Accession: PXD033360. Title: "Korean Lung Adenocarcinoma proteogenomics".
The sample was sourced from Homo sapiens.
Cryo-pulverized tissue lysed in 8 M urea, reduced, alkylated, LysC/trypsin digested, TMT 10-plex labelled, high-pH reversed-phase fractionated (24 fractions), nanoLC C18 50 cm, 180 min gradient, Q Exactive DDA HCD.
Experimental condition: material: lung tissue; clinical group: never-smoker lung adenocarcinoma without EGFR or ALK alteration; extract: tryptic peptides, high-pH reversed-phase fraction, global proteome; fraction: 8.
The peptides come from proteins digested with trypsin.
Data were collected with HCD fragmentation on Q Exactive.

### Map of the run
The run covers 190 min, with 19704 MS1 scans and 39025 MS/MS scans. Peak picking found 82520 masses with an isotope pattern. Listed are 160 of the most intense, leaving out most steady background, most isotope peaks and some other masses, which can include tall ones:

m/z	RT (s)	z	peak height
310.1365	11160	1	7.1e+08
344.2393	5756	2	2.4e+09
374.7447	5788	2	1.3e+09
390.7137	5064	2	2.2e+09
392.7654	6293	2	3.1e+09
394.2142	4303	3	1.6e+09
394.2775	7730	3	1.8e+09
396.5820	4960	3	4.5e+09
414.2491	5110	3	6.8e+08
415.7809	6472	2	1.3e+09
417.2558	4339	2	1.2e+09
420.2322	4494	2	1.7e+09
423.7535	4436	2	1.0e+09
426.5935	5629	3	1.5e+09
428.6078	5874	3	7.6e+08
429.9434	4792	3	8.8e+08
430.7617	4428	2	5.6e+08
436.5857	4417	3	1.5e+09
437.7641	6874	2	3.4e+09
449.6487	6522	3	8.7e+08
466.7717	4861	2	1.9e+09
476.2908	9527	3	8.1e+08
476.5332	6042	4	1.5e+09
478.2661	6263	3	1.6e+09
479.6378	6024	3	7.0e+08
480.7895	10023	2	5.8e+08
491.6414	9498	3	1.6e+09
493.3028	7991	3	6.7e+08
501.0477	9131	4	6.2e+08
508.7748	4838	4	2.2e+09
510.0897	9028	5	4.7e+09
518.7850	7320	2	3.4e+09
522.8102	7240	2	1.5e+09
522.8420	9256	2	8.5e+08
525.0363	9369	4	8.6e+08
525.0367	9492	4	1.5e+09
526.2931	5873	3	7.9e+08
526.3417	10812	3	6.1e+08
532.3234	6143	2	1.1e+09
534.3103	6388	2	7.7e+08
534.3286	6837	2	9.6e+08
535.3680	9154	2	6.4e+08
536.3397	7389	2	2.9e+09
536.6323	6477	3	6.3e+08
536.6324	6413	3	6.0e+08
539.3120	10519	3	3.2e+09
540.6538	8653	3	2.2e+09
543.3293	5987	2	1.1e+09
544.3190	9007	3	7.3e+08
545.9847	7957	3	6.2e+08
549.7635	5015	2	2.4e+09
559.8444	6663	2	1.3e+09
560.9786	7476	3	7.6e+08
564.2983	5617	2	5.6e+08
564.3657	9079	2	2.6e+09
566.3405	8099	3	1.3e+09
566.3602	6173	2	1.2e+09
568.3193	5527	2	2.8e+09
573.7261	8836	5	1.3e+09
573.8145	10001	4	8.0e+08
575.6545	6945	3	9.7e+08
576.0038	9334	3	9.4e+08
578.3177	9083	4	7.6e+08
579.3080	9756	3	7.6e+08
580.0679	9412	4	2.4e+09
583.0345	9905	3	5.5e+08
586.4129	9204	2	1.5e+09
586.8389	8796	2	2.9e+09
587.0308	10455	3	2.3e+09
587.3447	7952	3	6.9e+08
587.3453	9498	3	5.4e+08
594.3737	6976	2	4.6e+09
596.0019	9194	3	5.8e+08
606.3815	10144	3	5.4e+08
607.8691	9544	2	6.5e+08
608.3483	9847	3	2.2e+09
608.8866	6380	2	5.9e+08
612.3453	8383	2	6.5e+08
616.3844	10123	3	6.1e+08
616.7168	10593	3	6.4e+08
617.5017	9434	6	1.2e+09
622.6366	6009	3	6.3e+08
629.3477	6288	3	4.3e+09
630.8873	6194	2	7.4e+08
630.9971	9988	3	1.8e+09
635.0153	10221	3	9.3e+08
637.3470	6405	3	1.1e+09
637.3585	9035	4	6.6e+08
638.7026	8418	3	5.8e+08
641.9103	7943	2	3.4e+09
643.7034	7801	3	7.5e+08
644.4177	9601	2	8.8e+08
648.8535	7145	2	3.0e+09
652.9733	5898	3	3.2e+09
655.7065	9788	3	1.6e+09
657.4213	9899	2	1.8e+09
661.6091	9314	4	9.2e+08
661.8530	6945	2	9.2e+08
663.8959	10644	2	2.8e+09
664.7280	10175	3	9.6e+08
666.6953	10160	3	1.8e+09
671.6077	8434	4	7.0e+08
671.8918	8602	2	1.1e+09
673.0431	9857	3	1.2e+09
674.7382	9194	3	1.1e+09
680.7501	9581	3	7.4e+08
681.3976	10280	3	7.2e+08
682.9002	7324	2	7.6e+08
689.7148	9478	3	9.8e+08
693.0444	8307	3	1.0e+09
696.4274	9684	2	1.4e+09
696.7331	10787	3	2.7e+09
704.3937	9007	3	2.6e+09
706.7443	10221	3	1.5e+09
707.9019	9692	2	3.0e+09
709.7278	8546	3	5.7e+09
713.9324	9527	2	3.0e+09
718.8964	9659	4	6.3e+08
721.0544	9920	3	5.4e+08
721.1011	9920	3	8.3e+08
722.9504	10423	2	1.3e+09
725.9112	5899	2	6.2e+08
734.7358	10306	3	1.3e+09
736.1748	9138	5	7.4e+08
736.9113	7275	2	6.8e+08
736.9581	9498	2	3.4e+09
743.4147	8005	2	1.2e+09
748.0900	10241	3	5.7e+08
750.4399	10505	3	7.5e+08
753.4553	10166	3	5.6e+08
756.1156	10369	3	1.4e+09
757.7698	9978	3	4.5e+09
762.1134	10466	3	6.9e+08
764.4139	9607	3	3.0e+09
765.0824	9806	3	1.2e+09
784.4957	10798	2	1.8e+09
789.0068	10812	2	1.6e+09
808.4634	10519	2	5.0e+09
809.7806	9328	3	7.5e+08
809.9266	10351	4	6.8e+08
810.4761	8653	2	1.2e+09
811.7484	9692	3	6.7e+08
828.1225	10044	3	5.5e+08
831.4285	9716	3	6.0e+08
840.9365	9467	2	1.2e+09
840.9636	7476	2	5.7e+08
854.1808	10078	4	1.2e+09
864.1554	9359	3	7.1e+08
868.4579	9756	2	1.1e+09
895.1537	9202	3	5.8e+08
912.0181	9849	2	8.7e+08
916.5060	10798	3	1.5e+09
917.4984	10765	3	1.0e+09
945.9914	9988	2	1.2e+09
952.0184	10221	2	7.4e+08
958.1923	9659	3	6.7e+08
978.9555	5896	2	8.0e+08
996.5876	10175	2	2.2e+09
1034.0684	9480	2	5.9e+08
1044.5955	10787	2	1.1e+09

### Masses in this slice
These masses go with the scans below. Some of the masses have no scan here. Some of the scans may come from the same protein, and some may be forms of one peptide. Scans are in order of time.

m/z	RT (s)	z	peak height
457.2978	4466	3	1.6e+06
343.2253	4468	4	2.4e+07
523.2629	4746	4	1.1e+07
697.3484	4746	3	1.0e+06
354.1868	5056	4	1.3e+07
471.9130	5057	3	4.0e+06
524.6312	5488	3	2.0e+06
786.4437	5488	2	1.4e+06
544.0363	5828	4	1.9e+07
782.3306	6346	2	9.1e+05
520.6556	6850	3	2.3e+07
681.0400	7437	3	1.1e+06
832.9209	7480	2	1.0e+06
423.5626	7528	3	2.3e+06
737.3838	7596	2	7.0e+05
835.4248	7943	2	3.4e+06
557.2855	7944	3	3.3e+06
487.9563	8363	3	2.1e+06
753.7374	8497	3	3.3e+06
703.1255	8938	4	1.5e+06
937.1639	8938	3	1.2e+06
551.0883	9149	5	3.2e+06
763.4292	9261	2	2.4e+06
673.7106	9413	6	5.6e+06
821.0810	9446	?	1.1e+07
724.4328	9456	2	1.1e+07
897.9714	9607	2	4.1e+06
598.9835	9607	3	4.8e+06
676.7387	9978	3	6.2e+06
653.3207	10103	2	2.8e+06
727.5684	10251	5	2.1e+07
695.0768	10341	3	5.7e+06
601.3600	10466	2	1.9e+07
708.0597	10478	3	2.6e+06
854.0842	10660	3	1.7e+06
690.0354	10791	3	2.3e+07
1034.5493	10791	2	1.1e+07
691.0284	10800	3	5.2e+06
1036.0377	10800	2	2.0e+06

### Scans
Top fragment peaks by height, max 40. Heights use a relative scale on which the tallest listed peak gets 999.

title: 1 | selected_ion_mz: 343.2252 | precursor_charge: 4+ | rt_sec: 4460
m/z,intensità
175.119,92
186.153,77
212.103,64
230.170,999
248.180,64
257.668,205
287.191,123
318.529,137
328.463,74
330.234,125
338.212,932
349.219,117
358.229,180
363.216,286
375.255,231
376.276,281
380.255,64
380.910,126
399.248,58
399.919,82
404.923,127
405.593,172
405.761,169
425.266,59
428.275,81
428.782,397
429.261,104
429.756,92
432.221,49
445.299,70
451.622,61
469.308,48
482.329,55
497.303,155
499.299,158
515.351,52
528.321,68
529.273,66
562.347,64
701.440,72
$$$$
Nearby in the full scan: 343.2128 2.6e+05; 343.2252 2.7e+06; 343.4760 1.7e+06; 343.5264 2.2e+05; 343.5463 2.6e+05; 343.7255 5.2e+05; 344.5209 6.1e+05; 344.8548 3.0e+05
Fragment matches: intact tag = 230.170, y5^2 = 428.782, b5^2 = 363.216, y1 = 376.276, b3^2 = 257.668, b2 = 358.229, b3-NH3 = 497.303, a2 = 330.234, b1 = 287.191, y4^2 = 380.255, y2-NH3 = 515.351
Call: (tmt)-GARPNIRK(tmt)
Certainty: almost certain

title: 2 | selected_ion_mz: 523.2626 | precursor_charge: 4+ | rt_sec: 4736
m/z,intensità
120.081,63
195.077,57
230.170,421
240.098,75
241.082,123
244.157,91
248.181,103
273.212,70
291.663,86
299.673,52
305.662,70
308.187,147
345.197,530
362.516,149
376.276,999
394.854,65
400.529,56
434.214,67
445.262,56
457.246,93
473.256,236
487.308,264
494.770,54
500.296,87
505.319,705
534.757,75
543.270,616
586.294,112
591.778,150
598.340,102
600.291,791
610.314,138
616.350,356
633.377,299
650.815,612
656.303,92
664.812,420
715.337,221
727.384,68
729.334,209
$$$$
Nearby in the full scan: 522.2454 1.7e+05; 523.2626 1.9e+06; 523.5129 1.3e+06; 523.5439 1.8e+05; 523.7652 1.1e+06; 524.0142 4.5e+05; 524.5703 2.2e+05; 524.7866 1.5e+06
Fragment matches: y1 = 376.276, b8^2 = 600.291, y2 = 505.319, b7^2 = 543.270, b1 = 345.197, intact tag = 230.170, b9^2 = 664.812, y3-NH3 = 616.350, y3 = 633.377, y2-H2O = 487.308, b2 = 473.256, b10^2 = 729.334, b8-NH3^2 = 591.778, b7^3 = 362.516, y3-H2O^2 = 308.187, b3 = 610.314, b5^2 = 457.246, b9-NH3^2 = 656.303, y2-H2O^2 = 244.157, b7-NH3^2 = 534.757, b3^2 = 305.662, Imm-F = 120.081, b8^3 = 400.529, a2 = 445.262
Call: (tmt)-DQHFRGDNEEQEK(tmt)
Certainty: almost certain

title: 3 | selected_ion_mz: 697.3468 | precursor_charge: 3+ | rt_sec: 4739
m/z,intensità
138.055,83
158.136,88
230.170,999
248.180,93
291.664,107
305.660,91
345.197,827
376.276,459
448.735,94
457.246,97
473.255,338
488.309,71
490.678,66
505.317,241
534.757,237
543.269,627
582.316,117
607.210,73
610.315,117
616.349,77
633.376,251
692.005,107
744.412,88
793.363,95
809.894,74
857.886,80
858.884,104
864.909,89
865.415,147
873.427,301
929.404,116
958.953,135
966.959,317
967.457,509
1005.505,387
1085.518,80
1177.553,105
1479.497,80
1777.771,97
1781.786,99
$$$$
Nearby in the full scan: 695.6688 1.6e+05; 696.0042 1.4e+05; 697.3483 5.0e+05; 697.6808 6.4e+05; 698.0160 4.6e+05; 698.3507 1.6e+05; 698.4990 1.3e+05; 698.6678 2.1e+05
The same neutral mass as scan 2, at another charge and at about the same time. Recurring here: that scan's b2, b3, b3^2, b5^2, b7^2, y1, y2 and y3.
Fragment matches: intact tag = 230.170, b1 = 345.197, b7^2 = 543.269, y1 = 376.276, y6 = 1005.505, b2 = 473.255, y12^2 = 873.427, y3 = 633.376, y2 = 505.317, b7-NH3^2 = 534.757, y12-NH3^2+i = 865.415, a3 = 582.316, b3 = 610.315, y8 = 1177.553, b5^2 = 457.246, b11^2 = 793.363, b5-NH3^2 = 448.735, b3^2 = 305.660, y12-NH3^2 = 864.909, y4-H2O = 744.412, b12^2 = 857.886, y3-NH3 = 616.349
Call: (tmt)-DQHFRGDNEEQEK(tmt)
Certainty: almost certain

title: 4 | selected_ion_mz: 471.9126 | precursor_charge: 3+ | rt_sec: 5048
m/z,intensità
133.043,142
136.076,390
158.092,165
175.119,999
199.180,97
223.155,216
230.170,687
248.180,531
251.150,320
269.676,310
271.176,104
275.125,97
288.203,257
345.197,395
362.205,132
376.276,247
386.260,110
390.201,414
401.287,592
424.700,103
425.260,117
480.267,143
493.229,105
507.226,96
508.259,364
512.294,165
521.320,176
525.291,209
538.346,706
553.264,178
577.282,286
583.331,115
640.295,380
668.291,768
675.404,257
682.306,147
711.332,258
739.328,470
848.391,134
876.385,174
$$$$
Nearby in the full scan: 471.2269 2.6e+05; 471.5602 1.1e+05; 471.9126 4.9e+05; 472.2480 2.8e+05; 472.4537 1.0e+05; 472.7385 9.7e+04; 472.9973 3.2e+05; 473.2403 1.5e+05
Fragment matches: y1 = 175.119, b3 = 668.291, y4 = 538.346, intact tag = 230.170, y3 = 401.287, b4 = 739.328, b1 = 345.197, Imm-Y = 136.076, a3 = 640.295, b2 = 508.259, int. HL = 251.150, y4^2 = 269.676, a4 = 711.332, y2 = 288.203, y5 = 675.404, int. HL-CO = 223.155, y4-NH3 = 521.320, b5 = 876.385, y1-NH3 = 158.092, a2 = 480.267, Imm-C(cam) = 133.043, a5 = 848.391, y2-NH3 = 271.176, int. HH = 275.125, b6^2 = 507.226
Call: (tmt)-DYC(cam)AHHLIR
Certainty: almost certain

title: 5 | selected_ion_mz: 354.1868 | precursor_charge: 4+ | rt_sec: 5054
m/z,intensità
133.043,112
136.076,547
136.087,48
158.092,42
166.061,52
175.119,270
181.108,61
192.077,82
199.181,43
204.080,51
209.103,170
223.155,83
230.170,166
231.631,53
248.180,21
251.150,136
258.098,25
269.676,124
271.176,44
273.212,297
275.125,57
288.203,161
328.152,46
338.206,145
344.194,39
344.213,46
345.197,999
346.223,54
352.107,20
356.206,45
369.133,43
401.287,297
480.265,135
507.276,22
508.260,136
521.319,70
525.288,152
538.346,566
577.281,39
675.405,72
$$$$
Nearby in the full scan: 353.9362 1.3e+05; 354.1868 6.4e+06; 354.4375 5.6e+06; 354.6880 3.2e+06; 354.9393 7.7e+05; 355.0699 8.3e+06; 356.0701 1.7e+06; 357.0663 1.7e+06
The same neutral mass as scan 4, at another charge and at about the same time. The peaks in common include that scan's b1, b2, y1, y2, y3, y4, y4^2 and y5.
Fragment matches: b1 = 345.197, y4 = 538.346, Imm-Y = 136.076, y3 = 401.287, y1 = 175.119, int. AH = 209.103, intact tag = 230.170, y2 = 288.203, y5^2 = 338.206, int. HL = 251.150, b2 = 508.260, a2 = 480.265, y4^2 = 269.676, Imm-C(cam) = 133.043, int. HL-CO = 223.155, y5 = 675.405, y4-NH3 = 521.319, int. AH-CO = 181.108, int. HH = 275.125, y2-NH3 = 271.176, int. C(cam)AH = 369.133, y1-NH3 = 158.092
Call: (tmt)-DYC(cam)AHHLIR
Certainty: almost certain

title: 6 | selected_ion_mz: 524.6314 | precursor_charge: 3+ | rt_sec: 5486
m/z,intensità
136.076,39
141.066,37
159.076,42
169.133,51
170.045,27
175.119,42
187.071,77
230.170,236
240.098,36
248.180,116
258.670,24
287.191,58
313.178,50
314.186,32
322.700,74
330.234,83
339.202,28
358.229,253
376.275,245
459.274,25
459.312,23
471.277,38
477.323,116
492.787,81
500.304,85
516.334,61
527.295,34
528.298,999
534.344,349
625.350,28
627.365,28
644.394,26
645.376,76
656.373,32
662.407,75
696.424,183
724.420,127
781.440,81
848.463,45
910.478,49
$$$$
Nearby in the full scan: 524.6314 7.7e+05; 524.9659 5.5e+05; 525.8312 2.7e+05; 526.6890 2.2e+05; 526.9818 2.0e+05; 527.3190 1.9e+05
Fragment matches: b4 = 528.298, y3 = 534.344, b2 = 358.229, y1 = 376.275, intact tag = 230.170, a6 = 696.424, b6 = 724.420, y2 = 477.323, a4 = 500.304, a2 = 330.234, b7 = 781.440, int. GE = 187.071, y4-NH3 = 645.376, y4 = 662.407, y4-H2O^2 = 322.700, y3-H2O = 516.334, b1 = 287.191, b8 = 910.478, y6 = 848.463, int. GT = 159.076, b3 = 471.277, int. GT-H2O = 141.066, b5 = 625.350, y4-H2O = 644.394, y3-H2O^2 = 258.670, y2-H2O = 459.312
Call: (tmt)-GAP(ox)GPVGEQGTK(tmt)
Certainty: highly likely

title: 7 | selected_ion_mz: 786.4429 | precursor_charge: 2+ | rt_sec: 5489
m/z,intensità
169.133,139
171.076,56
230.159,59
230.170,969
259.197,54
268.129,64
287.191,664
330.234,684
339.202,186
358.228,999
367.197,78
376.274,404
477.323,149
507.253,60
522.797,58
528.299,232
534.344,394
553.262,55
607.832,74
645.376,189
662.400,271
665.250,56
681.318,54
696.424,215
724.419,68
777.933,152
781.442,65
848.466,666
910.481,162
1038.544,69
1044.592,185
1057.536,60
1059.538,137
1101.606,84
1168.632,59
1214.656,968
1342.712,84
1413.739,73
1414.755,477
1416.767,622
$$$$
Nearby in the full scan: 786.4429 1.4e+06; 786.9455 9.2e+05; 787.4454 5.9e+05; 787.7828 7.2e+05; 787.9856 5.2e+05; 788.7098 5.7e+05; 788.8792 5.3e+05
Same neutral mass as scan 6, in a different charge state and at about the same time. The peaks in common include that scan's b6, b7, b8, y1, y2, y3, y4 and y6.
Fragment matches: b2 = 358.228, intact tag = 230.170, y10 = 1214.656, a2 = 330.234, y6 = 848.466, b1 = 287.191, y1 = 376.274, y3 = 534.344, y4 = 662.400, b4 = 528.299, a6 = 696.424, y4-NH3 = 645.376, y8 = 1044.592, b8 = 910.481, precursor-NH3^2 = 777.933, y2 = 477.323, y9 = 1101.606, int. P(ox)GPV = 367.197, y10^2 = 607.832, b9 = 1038.544, b6 = 724.419, b7 = 781.442, int. P(ox)GP = 268.129, y8^2 = 522.797, int. P(ox)G = 171.076, int. P(ox)GPVGE = 553.262, a1 = 259.197
Call: (tmt)-GAP(ox)GPVGEQGTK(tmt)
Certainty: highly likely

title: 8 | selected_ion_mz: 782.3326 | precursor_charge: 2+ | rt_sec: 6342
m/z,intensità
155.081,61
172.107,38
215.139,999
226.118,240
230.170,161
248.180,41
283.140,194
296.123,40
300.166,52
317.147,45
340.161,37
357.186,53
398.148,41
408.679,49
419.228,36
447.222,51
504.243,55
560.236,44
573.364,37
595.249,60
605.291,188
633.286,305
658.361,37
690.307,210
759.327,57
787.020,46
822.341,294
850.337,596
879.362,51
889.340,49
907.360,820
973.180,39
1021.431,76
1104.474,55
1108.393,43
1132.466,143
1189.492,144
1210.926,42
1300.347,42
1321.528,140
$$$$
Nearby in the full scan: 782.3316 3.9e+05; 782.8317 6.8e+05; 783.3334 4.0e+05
Fragment matches: y2 = 215.139, b7 = 907.360, b6 = 850.337, b4 = 633.286, a6 = 822.341, int. PQ = 226.118, b5 = 690.307, int. GPQ = 283.140, a4 = 605.291, intact tag = 230.170, b10 = 1189.492, b9 = 1132.466, int. GP = 155.081, b3 = 504.243, a9 = 1104.474, a7 = 879.362, b2 = 447.222, b7-H2O = 889.340, int. GPQG = 340.161, a2 = 419.228
Call: (tmt)-GC(cam)GEGC(cam)GPQGC(cam)PV
Certainty: almost certain

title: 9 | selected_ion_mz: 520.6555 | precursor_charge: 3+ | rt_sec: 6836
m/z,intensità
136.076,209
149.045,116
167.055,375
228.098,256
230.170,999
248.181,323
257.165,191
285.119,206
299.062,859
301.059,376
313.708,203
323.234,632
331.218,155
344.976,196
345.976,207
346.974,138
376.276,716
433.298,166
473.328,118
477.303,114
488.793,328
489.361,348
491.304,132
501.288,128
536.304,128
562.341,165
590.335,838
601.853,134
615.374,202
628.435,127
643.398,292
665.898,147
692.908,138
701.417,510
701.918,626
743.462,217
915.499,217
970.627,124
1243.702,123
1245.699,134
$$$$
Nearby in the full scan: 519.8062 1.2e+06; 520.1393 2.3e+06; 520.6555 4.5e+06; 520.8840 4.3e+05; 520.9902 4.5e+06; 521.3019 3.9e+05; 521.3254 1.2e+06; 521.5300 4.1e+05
Fragment matches: intact tag = 230.170, b4 = 590.335, y1 = 376.276, y3^2 = 323.234, y2 = 489.361, y4-NH3 = 743.462, b7 = 915.499, y9^2 = 615.374, a4 = 562.341, b1 = 331.218, a3 = 491.304, b3-H2O = 501.288, b8^2 = 536.304, y3-NH3 = 628.435, y6 = 970.627, y6-NH3^2 = 477.303
Call: (tmt)-TSTAPLDRLK(tmt)
Certainty: almost certain

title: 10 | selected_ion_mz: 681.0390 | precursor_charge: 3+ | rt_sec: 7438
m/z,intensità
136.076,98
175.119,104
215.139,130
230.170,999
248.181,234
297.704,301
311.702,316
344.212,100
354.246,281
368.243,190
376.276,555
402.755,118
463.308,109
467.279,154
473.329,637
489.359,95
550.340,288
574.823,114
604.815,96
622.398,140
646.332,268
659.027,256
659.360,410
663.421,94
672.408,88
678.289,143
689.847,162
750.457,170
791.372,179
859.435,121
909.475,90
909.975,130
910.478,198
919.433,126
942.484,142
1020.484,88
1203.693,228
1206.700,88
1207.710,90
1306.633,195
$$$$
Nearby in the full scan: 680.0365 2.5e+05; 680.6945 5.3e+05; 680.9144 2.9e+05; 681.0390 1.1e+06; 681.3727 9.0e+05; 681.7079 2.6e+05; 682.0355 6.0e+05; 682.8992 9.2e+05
Fragment matches: intact tag = 230.170, y2 = 473.329, y1 = 376.276, b4 = 791.372, b3 = 678.289, b5 = 919.433, b6 = 1020.484
Call: (tmt)-C(cam)QC(cam)LQTLQGIHPK(tmt)
Certainty: almost certain

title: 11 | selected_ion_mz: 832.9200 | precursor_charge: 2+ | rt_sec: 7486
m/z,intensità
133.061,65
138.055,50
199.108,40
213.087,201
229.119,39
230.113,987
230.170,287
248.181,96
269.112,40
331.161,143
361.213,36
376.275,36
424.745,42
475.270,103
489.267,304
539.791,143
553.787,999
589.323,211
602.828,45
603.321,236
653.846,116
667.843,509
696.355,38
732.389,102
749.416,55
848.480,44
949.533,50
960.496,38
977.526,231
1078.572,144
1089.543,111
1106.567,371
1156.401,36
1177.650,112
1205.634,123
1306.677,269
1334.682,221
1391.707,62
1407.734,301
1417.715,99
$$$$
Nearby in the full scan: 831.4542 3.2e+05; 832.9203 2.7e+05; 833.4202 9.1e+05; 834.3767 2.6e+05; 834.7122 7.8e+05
Fragment matches: b7^2 = 553.787, y2 = 230.113, b9^2 = 667.843, b7 = 1106.567, b6^2 = 489.267, intact tag = 230.170, a9 = 1306.677, b8^2 = 603.321, b6 = 977.526, b9 = 1334.682, y2-NH3 = 213.087, a7 = 1078.572, y3 = 331.161, b8 = 1205.634, b7-NH3 = 1089.543, b4-NH3 = 732.389, b10-H2O = 1417.715, y1 = 133.061, b4 = 749.416, a6 = 949.533, b5 = 848.480, int. TP = 199.108, int. EV = 229.119, b6-NH3 = 960.496
Call: (tmt)-RSFEVEEVETPN
Certainty: almost certain

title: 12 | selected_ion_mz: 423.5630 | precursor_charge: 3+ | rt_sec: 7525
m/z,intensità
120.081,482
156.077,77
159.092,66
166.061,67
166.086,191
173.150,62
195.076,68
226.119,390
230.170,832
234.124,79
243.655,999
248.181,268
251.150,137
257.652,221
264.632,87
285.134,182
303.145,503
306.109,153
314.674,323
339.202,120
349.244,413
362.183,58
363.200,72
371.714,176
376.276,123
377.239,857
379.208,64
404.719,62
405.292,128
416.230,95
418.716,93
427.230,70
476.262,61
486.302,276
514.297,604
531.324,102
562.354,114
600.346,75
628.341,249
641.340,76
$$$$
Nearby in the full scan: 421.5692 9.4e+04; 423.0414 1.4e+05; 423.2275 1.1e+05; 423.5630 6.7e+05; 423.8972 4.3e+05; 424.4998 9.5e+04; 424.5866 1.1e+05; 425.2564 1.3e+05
Fragment matches: b1 = 377.239, intact tag = 230.170, b2 = 514.297, y2 = 303.145, Imm-F = 120.081, a1 = 349.244, int. PQ = 226.119, b3^2 = 314.674, a2 = 486.302, b3 = 628.341, b2^2 = 257.652, y1 = 166.086, y2-H2O = 285.134, int. IH = 251.150, int. PQI = 339.202, y3 = 416.230, b5-NH3^2 = 418.716, y5 = 641.340, a3 = 600.346, b4^2 = 363.200, b5^2 = 427.230, int. QIH = 379.208, int. PQIH = 476.262
Call: (tmt)-FHNPQIHF
Certainty: almost certain

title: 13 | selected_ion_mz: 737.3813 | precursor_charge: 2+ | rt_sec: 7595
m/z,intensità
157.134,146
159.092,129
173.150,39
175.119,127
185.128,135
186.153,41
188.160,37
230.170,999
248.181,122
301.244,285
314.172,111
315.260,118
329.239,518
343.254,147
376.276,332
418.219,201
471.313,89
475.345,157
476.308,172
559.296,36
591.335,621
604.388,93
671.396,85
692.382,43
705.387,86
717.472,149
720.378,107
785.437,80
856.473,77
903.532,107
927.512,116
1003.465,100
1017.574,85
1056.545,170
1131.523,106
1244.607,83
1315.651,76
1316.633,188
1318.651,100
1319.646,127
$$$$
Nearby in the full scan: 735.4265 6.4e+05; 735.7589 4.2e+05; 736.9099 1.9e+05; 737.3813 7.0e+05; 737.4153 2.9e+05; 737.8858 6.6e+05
Fragment matches: intact tag = 230.170, y3 = 418.219, b8 = 1056.545, b1 = 343.254, Imm-W = 159.092, y1 = 175.119, a1 = 315.260, b7 = 927.512, y10 = 1131.523, y9 = 1003.465, b2 = 471.313, b4 = 671.396, b5 = 785.437, b6 = 856.473
Call: (tmt)-LQAENAAEWGR
Certainty: highly likely

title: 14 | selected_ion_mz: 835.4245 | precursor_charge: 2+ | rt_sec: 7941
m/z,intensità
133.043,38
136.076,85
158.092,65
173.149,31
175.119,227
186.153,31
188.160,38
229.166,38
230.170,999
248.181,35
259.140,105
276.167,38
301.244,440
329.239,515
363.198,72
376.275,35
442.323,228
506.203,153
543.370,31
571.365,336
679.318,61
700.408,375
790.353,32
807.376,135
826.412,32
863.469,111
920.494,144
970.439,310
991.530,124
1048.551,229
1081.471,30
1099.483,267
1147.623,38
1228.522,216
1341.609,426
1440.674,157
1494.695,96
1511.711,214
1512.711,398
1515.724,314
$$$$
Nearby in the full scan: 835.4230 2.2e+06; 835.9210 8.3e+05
Fragment matches: intact tag = 230.170, b1 = 329.239, a1 = 301.244, y12 = 1341.609, b4 = 700.408, b3 = 571.365, y9 = 970.439, y10 = 1099.483, b8 = 1048.551, b2 = 442.323, y1 = 175.119, y11 = 1228.522, y4-NH3 = 506.203, b6 = 920.494, y8 = 807.376, b7 = 991.530, b5 = 863.469, y2-NH3 = 259.140, Imm-Y = 136.076, y3 = 363.198, y1-NH3 = 158.092, y6 = 679.318, Imm-C(cam) = 133.043, b9 = 1147.623, y2 = 276.167, precursor-H2O^2 = 826.412, y8-NH3 = 790.353, a3 = 543.370, y10-H2O = 1081.471
Call: (tmt)-VLEEYGAGVC(cam)STR
Certainty: almost certain

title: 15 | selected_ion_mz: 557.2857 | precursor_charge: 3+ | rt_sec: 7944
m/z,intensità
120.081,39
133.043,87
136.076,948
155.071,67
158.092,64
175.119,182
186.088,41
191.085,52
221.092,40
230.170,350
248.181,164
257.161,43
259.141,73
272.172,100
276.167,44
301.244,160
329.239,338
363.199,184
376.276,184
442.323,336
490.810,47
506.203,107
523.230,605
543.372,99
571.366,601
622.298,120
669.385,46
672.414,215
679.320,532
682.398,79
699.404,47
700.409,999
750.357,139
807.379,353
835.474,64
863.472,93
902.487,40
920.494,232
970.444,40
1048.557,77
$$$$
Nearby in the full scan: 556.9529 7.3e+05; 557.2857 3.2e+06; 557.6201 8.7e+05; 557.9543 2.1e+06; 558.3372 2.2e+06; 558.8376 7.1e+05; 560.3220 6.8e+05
The same neutral mass as scan 14, in a different charge state and at about the same time. Shared peaks include scan 14's b6, b8, y1, y2, y3, y6, y8 and y9.
Fragment matches: b4 = 700.409, Imm-Y = 136.076, y4 = 523.230, b3 = 571.366, y6 = 679.320, y8 = 807.379, intact tag = 230.170, b1 = 329.239, b2 = 442.323, b6 = 920.494, a4 = 672.414, y3 = 363.199, y1 = 175.119, a1 = 301.244, y7 = 750.357, y5 = 622.298, y4-NH3 = 506.203, a3 = 543.372, b5 = 863.472, Imm-C(cam) = 133.043, b4-H2O = 682.398, b8 = 1048.557, y2-NH3 = 259.141, y1-NH3 = 158.092, a5 = 835.474, y2 = 276.167, int. GAG = 186.088, b6-H2O = 902.487, y9 = 970.444, int. YG = 221.092
Call: (tmt)-VLEEYGAGVC(cam)STR
Certainty: almost certain

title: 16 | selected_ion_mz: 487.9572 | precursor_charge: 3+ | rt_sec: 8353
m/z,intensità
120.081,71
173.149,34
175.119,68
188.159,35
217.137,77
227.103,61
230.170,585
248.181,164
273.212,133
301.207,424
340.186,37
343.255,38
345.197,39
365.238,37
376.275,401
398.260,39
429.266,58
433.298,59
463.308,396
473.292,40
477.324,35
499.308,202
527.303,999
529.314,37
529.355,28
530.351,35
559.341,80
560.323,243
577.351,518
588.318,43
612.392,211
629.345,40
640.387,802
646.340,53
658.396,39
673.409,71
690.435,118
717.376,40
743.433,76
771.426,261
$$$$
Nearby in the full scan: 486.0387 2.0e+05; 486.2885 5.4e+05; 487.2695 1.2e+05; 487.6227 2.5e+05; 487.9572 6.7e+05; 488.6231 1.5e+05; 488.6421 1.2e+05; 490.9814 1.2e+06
Fragment matches: no ion series assigned
Call: none found

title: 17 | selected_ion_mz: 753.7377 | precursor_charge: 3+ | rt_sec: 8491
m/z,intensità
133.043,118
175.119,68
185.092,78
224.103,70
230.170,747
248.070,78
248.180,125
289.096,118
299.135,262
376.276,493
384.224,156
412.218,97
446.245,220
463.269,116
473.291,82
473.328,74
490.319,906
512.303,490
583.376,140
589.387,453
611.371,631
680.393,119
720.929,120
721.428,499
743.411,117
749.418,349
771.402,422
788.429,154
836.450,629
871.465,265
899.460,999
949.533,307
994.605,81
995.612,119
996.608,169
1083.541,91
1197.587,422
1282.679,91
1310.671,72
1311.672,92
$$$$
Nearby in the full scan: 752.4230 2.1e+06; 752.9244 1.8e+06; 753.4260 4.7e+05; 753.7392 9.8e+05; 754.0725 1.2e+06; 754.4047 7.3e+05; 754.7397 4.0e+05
Fragment matches: b6 = 899.460, y2 = 490.319, intact tag = 230.170, b4 = 611.371, y5 = 836.450, y1 = 376.276, b3 = 512.303, y3 = 589.387, b5 = 771.402, b10 = 1197.587, y4 = 749.418, y6 = 949.533, a6 = 871.465, int. PSGG = 299.135, a4 = 583.376, Imm-C(cam) = 133.043, int. C(cam)Q = 289.096, a5 = 743.411, int. PSGGI = 412.218, b11+i = 1311.672, a11 = 1282.679, b8 = 1083.541, y2-NH3 = 473.291, int. SC(cam) = 248.070, int. PS = 185.092, b11 = 1310.671
Call: (tmt)-PGQVC(cam)QPSGGILSC(cam)VNK(tmt)
Certainty: almost certain

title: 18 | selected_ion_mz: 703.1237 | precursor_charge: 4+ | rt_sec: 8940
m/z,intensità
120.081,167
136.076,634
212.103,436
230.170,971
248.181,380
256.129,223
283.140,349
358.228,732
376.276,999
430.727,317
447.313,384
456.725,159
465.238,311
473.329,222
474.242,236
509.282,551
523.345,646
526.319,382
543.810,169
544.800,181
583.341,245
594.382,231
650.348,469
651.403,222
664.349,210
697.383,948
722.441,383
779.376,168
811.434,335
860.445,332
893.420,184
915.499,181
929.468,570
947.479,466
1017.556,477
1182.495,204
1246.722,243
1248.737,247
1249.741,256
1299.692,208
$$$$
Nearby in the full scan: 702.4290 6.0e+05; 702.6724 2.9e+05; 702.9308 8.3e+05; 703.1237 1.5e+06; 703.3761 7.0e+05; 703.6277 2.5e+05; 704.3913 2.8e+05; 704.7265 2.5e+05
Fragment matches: y1 = 376.276, intact tag = 230.170, b5 = 697.383, b1 = 358.228, y2 = 523.345, Imm-Y = 136.076, b7-H2O = 929.468, y7-CH4SO = 1017.556, b7 = 947.479, int. PN = 212.103, y4 = 722.441, b3 = 526.319, int. PNA = 283.140, b6 = 860.445, b4 = 583.341, y3 = 651.403, y10-CH4SO = 1299.692, Imm-F = 120.081
Call: (tmt)-QPAGNYSLSSVLPNAPDM(ox)AQFK(tmt)
Certainty: highly likely

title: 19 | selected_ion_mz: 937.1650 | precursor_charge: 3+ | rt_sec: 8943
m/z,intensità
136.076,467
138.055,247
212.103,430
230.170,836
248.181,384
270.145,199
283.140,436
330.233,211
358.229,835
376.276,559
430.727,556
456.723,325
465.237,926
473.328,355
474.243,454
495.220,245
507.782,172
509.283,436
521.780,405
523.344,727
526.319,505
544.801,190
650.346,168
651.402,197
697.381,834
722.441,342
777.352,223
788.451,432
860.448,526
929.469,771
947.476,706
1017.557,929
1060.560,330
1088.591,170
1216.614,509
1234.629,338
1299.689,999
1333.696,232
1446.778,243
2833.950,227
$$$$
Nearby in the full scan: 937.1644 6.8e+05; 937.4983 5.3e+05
Same neutral mass as scan 18, in a different charge state and at about the same time. Shared peaks include scan 18's b3, b5, b6, b7, y1, y2, y3 and y4.
Fragment matches: y10-CH4SO = 1299.689, y7-CH4SO = 1017.557, intact tag = 230.170, b1 = 358.229, b5 = 697.381, b7-H2O = 929.469, y2 = 523.344, b7 = 947.476, y1 = 376.276, b6 = 860.448, b10-H2O = 1216.614, b3 = 526.319, Imm-Y = 136.076, int. PNA = 283.140, int. PN = 212.103, y4 = 722.441, b10 = 1234.629, b8 = 1060.560, int. PNAPD = 495.220, b12 = 1446.778, b11 = 1333.696, a1 = 330.233, y3 = 651.402, y8-CH4SO = 1088.591
Call: (tmt)-QPAGNYSLSSVLPNAPDM(ox)AQFK(tmt)
Certainty: highly likely

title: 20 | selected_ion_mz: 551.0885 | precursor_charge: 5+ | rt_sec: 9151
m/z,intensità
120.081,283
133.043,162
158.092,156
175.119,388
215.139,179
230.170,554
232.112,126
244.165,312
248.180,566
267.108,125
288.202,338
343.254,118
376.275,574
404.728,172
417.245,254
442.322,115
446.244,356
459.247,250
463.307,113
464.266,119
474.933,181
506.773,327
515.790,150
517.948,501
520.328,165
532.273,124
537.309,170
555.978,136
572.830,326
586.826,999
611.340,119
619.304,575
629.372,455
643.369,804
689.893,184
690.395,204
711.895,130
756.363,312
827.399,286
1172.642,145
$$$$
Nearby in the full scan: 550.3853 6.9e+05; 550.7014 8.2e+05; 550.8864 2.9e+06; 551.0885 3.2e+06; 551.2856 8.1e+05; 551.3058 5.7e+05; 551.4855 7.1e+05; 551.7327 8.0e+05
Fragment matches: b9^2 = 586.826, b10^2 = 643.369, y5 = 619.304, intact tag = 230.170, b12^3 = 517.948, y1 = 175.119, b2 = 446.244, y2 = 288.202, y6 = 756.363, y7 = 827.399, y3 = 417.245, b6^2 = 459.247, b11^3 = 474.933, Imm-C(cam) = 133.043, y1-NH3 = 158.092, b7^2 = 515.790, b9 = 1172.642, b11^2 = 711.895, int. HE = 267.108, y4 = 532.273
Call: (tmt)-TDLSRDLAALHEIC(cam)VAHSDELR selected as M+1
Certainty: almost certain

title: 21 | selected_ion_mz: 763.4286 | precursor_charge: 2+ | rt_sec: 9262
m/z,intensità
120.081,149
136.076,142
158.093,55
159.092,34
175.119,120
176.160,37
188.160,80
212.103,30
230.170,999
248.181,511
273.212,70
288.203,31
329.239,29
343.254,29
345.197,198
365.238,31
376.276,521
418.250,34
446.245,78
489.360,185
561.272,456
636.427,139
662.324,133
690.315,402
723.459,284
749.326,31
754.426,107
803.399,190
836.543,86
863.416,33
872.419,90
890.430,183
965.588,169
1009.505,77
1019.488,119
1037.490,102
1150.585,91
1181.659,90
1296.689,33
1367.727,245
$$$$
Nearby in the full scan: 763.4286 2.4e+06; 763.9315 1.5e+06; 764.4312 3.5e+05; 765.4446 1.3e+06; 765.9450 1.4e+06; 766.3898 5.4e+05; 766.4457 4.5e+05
Fragment matches: intact tag = 230.170, y1 = 376.276, b3 = 561.272, b4 = 690.315, y4 = 723.459, b1 = 345.197, b5 = 803.399, y2 = 489.360, b6 = 890.430, y6 = 965.588, Imm-F = 120.081, y3 = 636.427, a4 = 662.324, b7-H2O = 1019.488, precursor-H2O^2 = 754.426, b7 = 1037.490, b8 = 1150.585, y8 = 1181.659, b6-H2O = 872.419, y5 = 836.543, b2 = 446.245, a7 = 1009.505, a2 = 418.250
Call: (tmt)-DTDEISFLK(tmt)
Certainty: almost certain

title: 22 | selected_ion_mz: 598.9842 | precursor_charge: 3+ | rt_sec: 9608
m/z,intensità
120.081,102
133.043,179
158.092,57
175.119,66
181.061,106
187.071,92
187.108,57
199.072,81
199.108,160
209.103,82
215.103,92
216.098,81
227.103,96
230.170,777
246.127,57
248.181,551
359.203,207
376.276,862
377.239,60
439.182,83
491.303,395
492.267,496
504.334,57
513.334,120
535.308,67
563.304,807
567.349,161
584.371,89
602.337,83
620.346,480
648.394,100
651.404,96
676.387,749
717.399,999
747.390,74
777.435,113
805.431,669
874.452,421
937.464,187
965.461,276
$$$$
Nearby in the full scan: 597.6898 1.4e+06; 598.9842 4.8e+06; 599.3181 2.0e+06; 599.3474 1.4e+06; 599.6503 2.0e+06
Fragment matches: y4 = 717.399, y1 = 376.276, b3 = 563.304, intact tag = 230.170, b4 = 676.387, b5 = 805.431, b2 = 492.267, y3 = 620.346, y2 = 491.303, b6 = 965.461, y4^2 = 359.203, a6 = 937.464, Imm-C(cam) = 133.043, int. PE-CO = 199.108, a5 = 777.435, Imm-F = 120.081, a4 = 648.394, int. PE = 227.103, int. DA = 187.071, y3-H2O = 602.337, a3 = 535.308, b1 = 377.239
Call: (tmt)-FDALEC(cam)LPEDK(tmt)
Certainty: almost certain

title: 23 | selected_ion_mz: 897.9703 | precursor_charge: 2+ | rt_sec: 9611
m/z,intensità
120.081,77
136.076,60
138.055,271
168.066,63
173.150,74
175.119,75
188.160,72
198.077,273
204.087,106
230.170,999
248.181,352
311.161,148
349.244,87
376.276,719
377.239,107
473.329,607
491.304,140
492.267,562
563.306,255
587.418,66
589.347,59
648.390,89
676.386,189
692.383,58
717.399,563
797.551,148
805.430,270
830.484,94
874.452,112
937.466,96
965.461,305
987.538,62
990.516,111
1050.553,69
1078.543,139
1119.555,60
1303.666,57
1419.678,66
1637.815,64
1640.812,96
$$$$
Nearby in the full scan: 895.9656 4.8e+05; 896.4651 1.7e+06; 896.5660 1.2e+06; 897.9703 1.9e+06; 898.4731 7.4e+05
The same neutral mass as scan 22, at another charge and at about the same time. Shared peaks include scan 22's b2, b3, b4, b5, b6, y1, y2 and y4.
Fragment matches: intact tag = 230.170, y1 = 376.276, y4 = 717.399, b2 = 492.267, b6 = 965.461, b5 = 805.430, b3 = 563.306, b4 = 676.386, y2 = 491.304, b7 = 1078.543, y6 = 990.516, b1 = 377.239, a6 = 937.466, y5 = 830.484, a4 = 648.390, a1 = 349.244, Imm-F = 120.081, a7 = 1050.553, b10 = 1419.678, y7 = 1119.555
Call: (tmt)-FDALEC(cam)LPEDK(tmt)
Certainty: almost certain

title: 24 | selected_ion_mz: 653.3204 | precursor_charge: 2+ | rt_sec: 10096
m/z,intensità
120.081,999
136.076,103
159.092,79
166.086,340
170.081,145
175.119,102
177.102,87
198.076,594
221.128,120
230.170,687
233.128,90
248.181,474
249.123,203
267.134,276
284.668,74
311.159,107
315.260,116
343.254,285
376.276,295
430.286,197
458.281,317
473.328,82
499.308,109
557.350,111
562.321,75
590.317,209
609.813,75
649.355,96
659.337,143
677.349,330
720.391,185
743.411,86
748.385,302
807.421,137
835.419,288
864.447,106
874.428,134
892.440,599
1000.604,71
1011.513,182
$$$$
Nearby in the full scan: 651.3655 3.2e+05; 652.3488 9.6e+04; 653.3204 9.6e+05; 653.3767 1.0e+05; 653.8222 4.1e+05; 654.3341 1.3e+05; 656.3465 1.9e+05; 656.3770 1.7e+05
Fragment matches: Imm-F = 120.081, intact tag = 230.170, b7 = 892.440, y1 = 166.086, b4 = 677.349, b5 = 748.385, b6 = 835.419, b1 = 343.254, y2 = 267.134, b3 = 590.317, y2-H2O = 249.123, b2 = 430.286, a5 = 720.391, b4-H2O = 659.337, a6 = 807.421, b7-H2O = 874.428, a1 = 315.260, a7 = 864.447, a4 = 649.355, a3 = 562.321
Call: (tmt)-LSC(cam)SASGFTF
Certainty: almost certain

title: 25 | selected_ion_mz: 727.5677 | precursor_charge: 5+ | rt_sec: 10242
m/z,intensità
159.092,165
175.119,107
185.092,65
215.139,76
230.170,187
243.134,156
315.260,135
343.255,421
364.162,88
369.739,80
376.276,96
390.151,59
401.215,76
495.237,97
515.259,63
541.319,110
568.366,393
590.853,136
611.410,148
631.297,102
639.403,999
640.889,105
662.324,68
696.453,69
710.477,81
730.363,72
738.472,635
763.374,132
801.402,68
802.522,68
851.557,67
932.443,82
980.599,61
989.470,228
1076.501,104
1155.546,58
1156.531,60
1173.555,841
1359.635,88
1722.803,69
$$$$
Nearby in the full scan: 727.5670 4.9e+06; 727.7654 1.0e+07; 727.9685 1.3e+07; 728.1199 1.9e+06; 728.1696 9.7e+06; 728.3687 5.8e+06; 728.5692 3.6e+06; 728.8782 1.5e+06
Fragment matches: b5 = 639.403, y10 = 1173.555, b6 = 738.472, b1 = 343.255, b4 = 568.366, y8 = 989.470, intact tag = 230.170, Imm-W = 159.092, int. LE = 243.134, a5 = 611.410, a1 = 315.260, y6 = 763.374, y1 = 175.119, y9 = 1076.501, y8^2 = 495.237, int. PEH = 364.162, y11 = 1359.635, a6 = 710.477, int. LE-CO = 215.139, y3 = 401.215, y14 = 1722.803, y5 = 662.324, b7 = 851.557, int. PS = 185.092, y4 = 515.259, b8 = 980.599, y10-NH3 = 1156.531, int. HHD = 390.151, y10-H2O = 1155.546
Call: (tmt)-IPAGAVLEMAVGALHHDPEHWPSPETFNPER
Certainty: almost certain

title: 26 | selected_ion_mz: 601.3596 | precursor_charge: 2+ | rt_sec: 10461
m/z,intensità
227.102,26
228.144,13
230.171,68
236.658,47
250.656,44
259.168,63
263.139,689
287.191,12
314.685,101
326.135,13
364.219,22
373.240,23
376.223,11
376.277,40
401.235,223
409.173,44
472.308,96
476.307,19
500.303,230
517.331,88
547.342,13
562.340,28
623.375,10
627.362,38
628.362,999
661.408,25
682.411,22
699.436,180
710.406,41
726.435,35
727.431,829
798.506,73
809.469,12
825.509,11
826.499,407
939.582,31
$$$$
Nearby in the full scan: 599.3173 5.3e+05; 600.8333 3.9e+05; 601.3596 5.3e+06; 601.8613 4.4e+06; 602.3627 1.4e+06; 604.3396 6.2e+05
Fragment matches: b4 = 628.362, b5 = 727.431, y2 = 263.139, b6 = 826.499, b3 = 500.303, b2 = 401.235, a5 = 699.436, a3 = 472.308, a6 = 798.506, intact tag = 230.171, b5-NH3 = 710.406, b7 = 939.582, a2 = 373.240, b6-NH3 = 809.469, b1 = 287.191, y3 = 376.223
Call: (tmt)-GNVQVVIPF
Certainty: almost certain

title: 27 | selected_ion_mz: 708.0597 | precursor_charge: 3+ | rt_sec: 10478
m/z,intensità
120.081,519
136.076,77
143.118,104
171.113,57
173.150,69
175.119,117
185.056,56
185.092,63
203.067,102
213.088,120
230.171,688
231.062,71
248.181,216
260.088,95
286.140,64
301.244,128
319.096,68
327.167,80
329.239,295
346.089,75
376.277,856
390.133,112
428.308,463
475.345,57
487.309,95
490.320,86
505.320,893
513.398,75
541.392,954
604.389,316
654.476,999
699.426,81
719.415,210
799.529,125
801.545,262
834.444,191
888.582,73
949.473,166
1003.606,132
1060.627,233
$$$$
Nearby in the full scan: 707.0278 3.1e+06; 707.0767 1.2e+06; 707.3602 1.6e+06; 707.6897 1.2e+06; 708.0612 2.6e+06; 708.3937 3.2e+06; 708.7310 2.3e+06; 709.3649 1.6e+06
Fragment matches: b4 = 654.476, b3 = 541.392, y2 = 505.320, y1 = 376.277, intact tag = 230.171, Imm-F = 120.081, b2 = 428.308, y3 = 604.389, b1 = 329.239, b5 = 801.545, b8 = 1060.627, y4 = 719.415, y5 = 834.444, y6 = 949.473, b7 = 1003.606, a1 = 301.244, int. GL-CO = 143.118, int. SD = 203.067, y2-H2O = 487.309, int. SDG = 260.088, int. DDD = 346.089, a3 = 513.398, b6 = 888.582, int. DD = 231.062, int. DGL = 286.140, int. GL = 171.113, int. SD-H2O = 185.056
Call: (tmt)-VVLLFSDGLDDDVEK(tmt)
Certainty: almost certain

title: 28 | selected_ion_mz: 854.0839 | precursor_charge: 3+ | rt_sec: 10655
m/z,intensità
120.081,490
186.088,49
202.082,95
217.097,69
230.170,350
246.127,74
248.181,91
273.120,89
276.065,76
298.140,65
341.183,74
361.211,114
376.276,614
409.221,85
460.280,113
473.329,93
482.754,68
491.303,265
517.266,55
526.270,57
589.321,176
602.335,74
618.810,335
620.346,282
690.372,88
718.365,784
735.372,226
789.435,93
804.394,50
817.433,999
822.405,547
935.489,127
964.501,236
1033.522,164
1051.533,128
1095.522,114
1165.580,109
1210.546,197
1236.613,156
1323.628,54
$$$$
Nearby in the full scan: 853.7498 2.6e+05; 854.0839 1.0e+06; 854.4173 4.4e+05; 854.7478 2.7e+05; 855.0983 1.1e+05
Fragment matches: b5 = 817.433, b4 = 718.365, y1 = 376.276, y5 = 822.405, Imm-F = 120.081, intact tag = 230.170, y3 = 620.346, y2 = 491.303, b6 = 964.501, y4 = 735.372, y8 = 1210.546, b3 = 589.321, b7-H2O = 1033.522, b9 = 1236.613, b7 = 1051.533, y6 = 935.489, b1 = 361.211, y7 = 1095.522, b2 = 460.280, b8 = 1165.580, int. SN = 202.082, a5 = 789.435, int. SNA = 273.120, a4 = 690.372, int. DC(cam) = 276.065, y3-H2O = 602.335, y9 = 1323.628, y5-H2O = 804.394, int. NA = 186.088
Call: (tmt)-MVEEVFSNAIDC(cam)LSDEDK(tmt) selected as M+1
Certainty: almost certain

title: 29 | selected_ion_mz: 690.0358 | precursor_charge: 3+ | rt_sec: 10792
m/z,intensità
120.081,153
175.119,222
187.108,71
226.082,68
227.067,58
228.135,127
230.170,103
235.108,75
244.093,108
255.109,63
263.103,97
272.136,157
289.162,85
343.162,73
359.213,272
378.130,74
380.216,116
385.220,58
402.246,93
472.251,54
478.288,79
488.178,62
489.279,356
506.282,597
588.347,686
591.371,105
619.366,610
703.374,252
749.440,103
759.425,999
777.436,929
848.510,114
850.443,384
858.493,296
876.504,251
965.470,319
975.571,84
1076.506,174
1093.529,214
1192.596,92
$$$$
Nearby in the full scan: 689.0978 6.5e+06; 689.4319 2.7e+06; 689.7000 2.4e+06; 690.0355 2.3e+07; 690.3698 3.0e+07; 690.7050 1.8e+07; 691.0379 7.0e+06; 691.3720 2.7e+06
Fragment matches: b5-H2O = 759.425, b5 = 777.436, y5 = 588.347, b3 = 619.366, b2 = 506.282, y7 = 850.443, y4 = 489.279, y8 = 965.470, b6-H2O = 858.493, b1 = 359.213, y6 = 703.374, b6 = 876.504, y1 = 175.119, y9 = 1093.529, y9-NH3 = 1076.506, y2-NH3 = 272.136, Imm-F = 120.081, int. VQ = 228.135, a6 = 848.510, int. QD = 244.093, a3 = 591.371, intact tag = 230.170, a5 = 749.440, int. DF = 263.103, y3 = 402.246, y10 = 1192.596, y2 = 289.162, b7 = 975.571, a2 = 478.288, int. DF-CO = 235.108, int. DFD = 378.130, int. VQD = 343.162, int. SV = 187.108, y3-NH3 = 385.220, y4-NH3 = 472.251
Call: (tmt)-EFLASVVQDFDVSLNR
Certainty: almost certain

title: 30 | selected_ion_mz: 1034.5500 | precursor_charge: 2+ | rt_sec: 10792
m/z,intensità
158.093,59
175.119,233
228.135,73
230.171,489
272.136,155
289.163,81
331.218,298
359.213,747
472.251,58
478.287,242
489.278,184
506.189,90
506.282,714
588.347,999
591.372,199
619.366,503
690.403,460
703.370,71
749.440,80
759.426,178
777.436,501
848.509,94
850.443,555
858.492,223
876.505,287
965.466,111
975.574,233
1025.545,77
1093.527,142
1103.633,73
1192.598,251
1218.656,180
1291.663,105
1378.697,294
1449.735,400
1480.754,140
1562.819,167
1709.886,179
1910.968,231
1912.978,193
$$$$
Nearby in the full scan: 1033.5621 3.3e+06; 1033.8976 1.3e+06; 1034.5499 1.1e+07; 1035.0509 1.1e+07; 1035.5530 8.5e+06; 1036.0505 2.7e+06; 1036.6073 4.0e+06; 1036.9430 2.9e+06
Same neutral mass as scan 29, in a different charge state and at about the same time. Shared peaks include that scan's y2, y4, y5, y6, y7, y8, y9 and y10.
Fragment matches: y5 = 588.347, b1 = 359.213, b2 = 506.282, y7 = 850.443, b3 = 619.366, b5 = 777.436, intact tag = 230.171, b4 = 690.403, y13 = 1449.735, a1 = 331.218, y12 = 1378.697, b6 = 876.505, y10 = 1192.598, a2 = 478.287, b7 = 975.574, y1 = 175.119, b6-H2O = 858.492, a3 = 591.372, y4 = 489.278, b9 = 1218.656, y15 = 1709.886, b5-H2O = 759.426, y14 = 1562.819, y2-NH3 = 272.136, y9 = 1093.527, b11 = 1480.754, y8 = 965.466, y11 = 1291.663, a6 = 848.509, int. QDFD = 506.189, y2 = 289.163, a5 = 749.440, precursor-H2O^2 = 1025.545, int. VQ = 228.135, b8 = 1103.633, y6 = 703.370, y1-NH3 = 158.093, y4-NH3 = 472.251
Call: (tmt)-EFLASVVQDFDVSLNR
Certainty: almost certain

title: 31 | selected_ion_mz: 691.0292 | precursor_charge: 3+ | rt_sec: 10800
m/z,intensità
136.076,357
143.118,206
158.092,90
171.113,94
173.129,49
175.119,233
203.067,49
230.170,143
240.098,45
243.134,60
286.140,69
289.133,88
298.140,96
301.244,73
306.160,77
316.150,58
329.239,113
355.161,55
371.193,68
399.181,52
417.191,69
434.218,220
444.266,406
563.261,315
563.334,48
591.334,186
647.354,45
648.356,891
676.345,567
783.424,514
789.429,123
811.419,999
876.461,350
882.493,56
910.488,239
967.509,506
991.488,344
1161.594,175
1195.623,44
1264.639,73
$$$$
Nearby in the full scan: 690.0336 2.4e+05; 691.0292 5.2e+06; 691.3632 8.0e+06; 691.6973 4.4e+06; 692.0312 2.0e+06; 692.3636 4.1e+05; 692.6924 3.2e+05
Fragment matches: b5 = 811.419, b4 = 648.356, y5 = 676.345, a5 = 783.424, b7 = 967.509, b2 = 444.266, Imm-Y = 136.076, y7 = 876.461, y8 = 991.488, y4 = 563.261, b6 = 910.488, y1 = 175.119, y3 = 434.218, int. GI-CO = 143.118, b3 = 591.334, y10 = 1161.594, intact tag = 230.170, y6 = 789.429, b1 = 329.239, int. IDS-H2O = 298.140, int. GI = 171.113, y1-NH3 = 158.092, y2-NH3 = 289.133, y2 = 306.160, b10-H2O = 1264.639, a1 = 301.244, int. GID = 286.140, y3-NH3 = 417.191, int. LEQ = 371.193, int. LE = 243.134, int. IDS = 316.150, a6 = 882.493, int. DS = 203.067, a3 = 563.334, b9 = 1195.623
Call: (tmt)-VDFGYVGIDSILEQMR
Certainty: almost certain

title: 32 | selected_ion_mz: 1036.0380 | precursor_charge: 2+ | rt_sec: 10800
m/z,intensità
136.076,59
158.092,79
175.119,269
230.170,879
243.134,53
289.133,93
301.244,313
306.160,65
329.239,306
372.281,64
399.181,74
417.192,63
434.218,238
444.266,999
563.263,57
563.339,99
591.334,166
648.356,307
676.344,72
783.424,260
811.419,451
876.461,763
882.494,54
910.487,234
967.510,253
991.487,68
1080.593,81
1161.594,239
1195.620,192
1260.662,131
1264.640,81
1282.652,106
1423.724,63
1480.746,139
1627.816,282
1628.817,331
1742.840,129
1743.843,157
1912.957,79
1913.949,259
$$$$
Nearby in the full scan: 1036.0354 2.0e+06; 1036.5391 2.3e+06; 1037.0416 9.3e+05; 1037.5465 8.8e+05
Same neutral mass as scan 31, at another charge and at about the same time. Recurring here: scan 31's y1, y2, y3, y4, y5, y7, y8 and y10.
Fragment matches: b2 = 444.266, intact tag = 230.170, y7 = 876.461, b5 = 811.419, y14+i = 1628.817, a1 = 301.244, b4 = 648.356, b1 = 329.239, y14 = 1627.816, y1 = 175.119, a5 = 783.424, b7 = 967.510, y10 = 1161.594, y3 = 434.218, b6 = 910.487, b9 = 1195.620, b3 = 591.334, y15+i = 1743.843, y13 = 1480.746, y11 = 1260.662, y15 = 1742.840, b10 = 1282.652, a3 = 563.339, y2-NH3 = 289.133, b10-H2O = 1264.640, b8 = 1080.593, y1-NH3 = 158.092, y5 = 676.344, y8 = 991.487, y2 = 306.160, y3-NH3 = 417.192, y12 = 1423.724, Imm-Y = 136.076, y4 = 563.263, a6 = 882.494, int. LE = 243.134
Call: (tmt)-VDFGYVGIDSILEQMR
Certainty: almost certain

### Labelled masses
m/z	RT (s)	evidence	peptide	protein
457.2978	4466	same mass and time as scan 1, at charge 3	(tmt)-GARPNIRK(tmt)	COL6A6
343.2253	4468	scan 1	(tmt)-GARPNIRK(tmt)	COL6A6
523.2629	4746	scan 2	(tmt)-DQHFRGDNEEQEK(tmt)	NCBP2
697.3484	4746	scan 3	(tmt)-DQHFRGDNEEQEK(tmt)	NCBP2
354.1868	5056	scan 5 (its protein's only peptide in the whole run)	(tmt)-DYC(cam)AHHLIR	NDUFB7 (rests on one peptide)
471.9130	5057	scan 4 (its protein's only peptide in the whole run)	(tmt)-DYC(cam)AHHLIR	NDUFB7 (rests on one peptide)
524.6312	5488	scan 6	(tmt)-GAP(ox)GPVGEQGTK(tmt)	COL6A6
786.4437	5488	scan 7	(tmt)-GAP(ox)GPVGEQGTK(tmt)	COL6A6
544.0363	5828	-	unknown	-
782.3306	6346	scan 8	(tmt)-GC(cam)GEGC(cam)GPQGC(cam)PV	FCGBP
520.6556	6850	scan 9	(tmt)-TSTAPLDRLK(tmt)	SLC25A24
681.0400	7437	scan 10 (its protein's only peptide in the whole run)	(tmt)-C(cam)QC(cam)LQTLQGIHPK(tmt)	CXCL1 (rests on one peptide)
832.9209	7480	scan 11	(tmt)-RSFEVEEVETPN	SEPTIN9
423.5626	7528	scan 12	(tmt)-FHNPQIHF	CDH1
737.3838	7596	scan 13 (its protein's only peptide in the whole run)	(tmt)-LQAENAAEWGR	CCDC102A (rests on one peptide)
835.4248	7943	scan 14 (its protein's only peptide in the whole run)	(tmt)-VLEEYGAGVC(cam)STR	SPTLC2 (rests on one peptide)
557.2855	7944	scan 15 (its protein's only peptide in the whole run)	(tmt)-VLEEYGAGVC(cam)STR	SPTLC2 (rests on one peptide)
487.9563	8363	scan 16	unknown	-
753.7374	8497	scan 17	(tmt)-PGQVC(cam)QPSGGILSC(cam)VNK(tmt)	FCGBP
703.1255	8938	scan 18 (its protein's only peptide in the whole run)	(tmt)-QPAGNYSLSSVLPNAPDM(ox)AQFK(tmt)	ARFGAP3 (rests on one peptide)
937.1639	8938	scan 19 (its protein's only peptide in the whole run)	(tmt)-QPAGNYSLSSVLPNAPDM(ox)AQFK(tmt)	ARFGAP3 (rests on one peptide)
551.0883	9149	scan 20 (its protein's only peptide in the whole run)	(tmt)-TDLSRDLAALHEIC(cam)VAHSDELR selected as M+1	RASA1 (rests on one peptide)
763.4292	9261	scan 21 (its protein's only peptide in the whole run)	(tmt)-DTDEISFLK(tmt)	RASA1 (rests on one peptide)
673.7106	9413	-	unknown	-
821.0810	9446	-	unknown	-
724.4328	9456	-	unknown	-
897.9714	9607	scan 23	(tmt)-FDALEC(cam)LPEDK(tmt)	UBA1
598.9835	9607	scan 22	(tmt)-FDALEC(cam)LPEDK(tmt)	UBA1
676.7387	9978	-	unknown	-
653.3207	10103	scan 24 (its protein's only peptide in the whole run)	(tmt)-LSC(cam)SASGFTF	IGHV3-64D (rests on one peptide)
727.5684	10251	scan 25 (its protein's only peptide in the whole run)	(tmt)-IPAGAVLEMAVGALHHDPEHWPSPETFNPER	TBXAS1 (rests on one peptide)
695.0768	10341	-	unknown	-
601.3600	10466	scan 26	(tmt)-GNVQVVIPF	UBA1
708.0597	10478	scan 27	(tmt)-VVLLFSDGLDDDVEK(tmt)	COL6A6
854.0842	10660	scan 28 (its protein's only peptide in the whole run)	(tmt)-MVEEVFSNAIDC(cam)LSDEDK(tmt) selected as M+1	MTREX (rests on one peptide)
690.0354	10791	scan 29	(tmt)-EFLASVVQDFDVSLNR	COL6A6
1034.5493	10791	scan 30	(tmt)-EFLASVVQDFDVSLNR	COL6A6
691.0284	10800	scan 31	(tmt)-VDFGYVGIDSILEQMR	SEPTIN9
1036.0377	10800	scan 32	(tmt)-VDFGYVGIDSILEQMR	SEPTIN9

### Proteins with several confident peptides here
- Scans 1, 6, 7, 27, 29 and 30: 4 peptides of Collagen alpha-6(VI) chain (COL6A6, A6NMZ7). These scans cover residues 717-724, 1021-1036, 1298-1312 and 1428-1439 of its 2263 residues.
- Scans 8 and 17: 2 peptides of IgGFc-binding protein (FCGBP, Q9Y6R7). These scans cover residues 2827-2843 and 5023-5035 of its 5405 residues.
- Scans 11, 31 and 32: 2 peptides of Septin-9 (SEPTIN9, Q9UHD8). These scans cover residues 29-40 and 274-289 of its 586 residues.
- Scans 20 and 21: 2 peptides of Ras GTPase-activating protein 1 (RASA1, P20936). These scans cover residues 295-303 and 989-1010 of its 1047 residues.
- Scans 22, 23 and 26: 2 peptides of Ubiquitin-like modifier-activating enzyme 1 (UBA1, P22314). These scans cover residues 426-436 and 605-613 of its 1058 residues.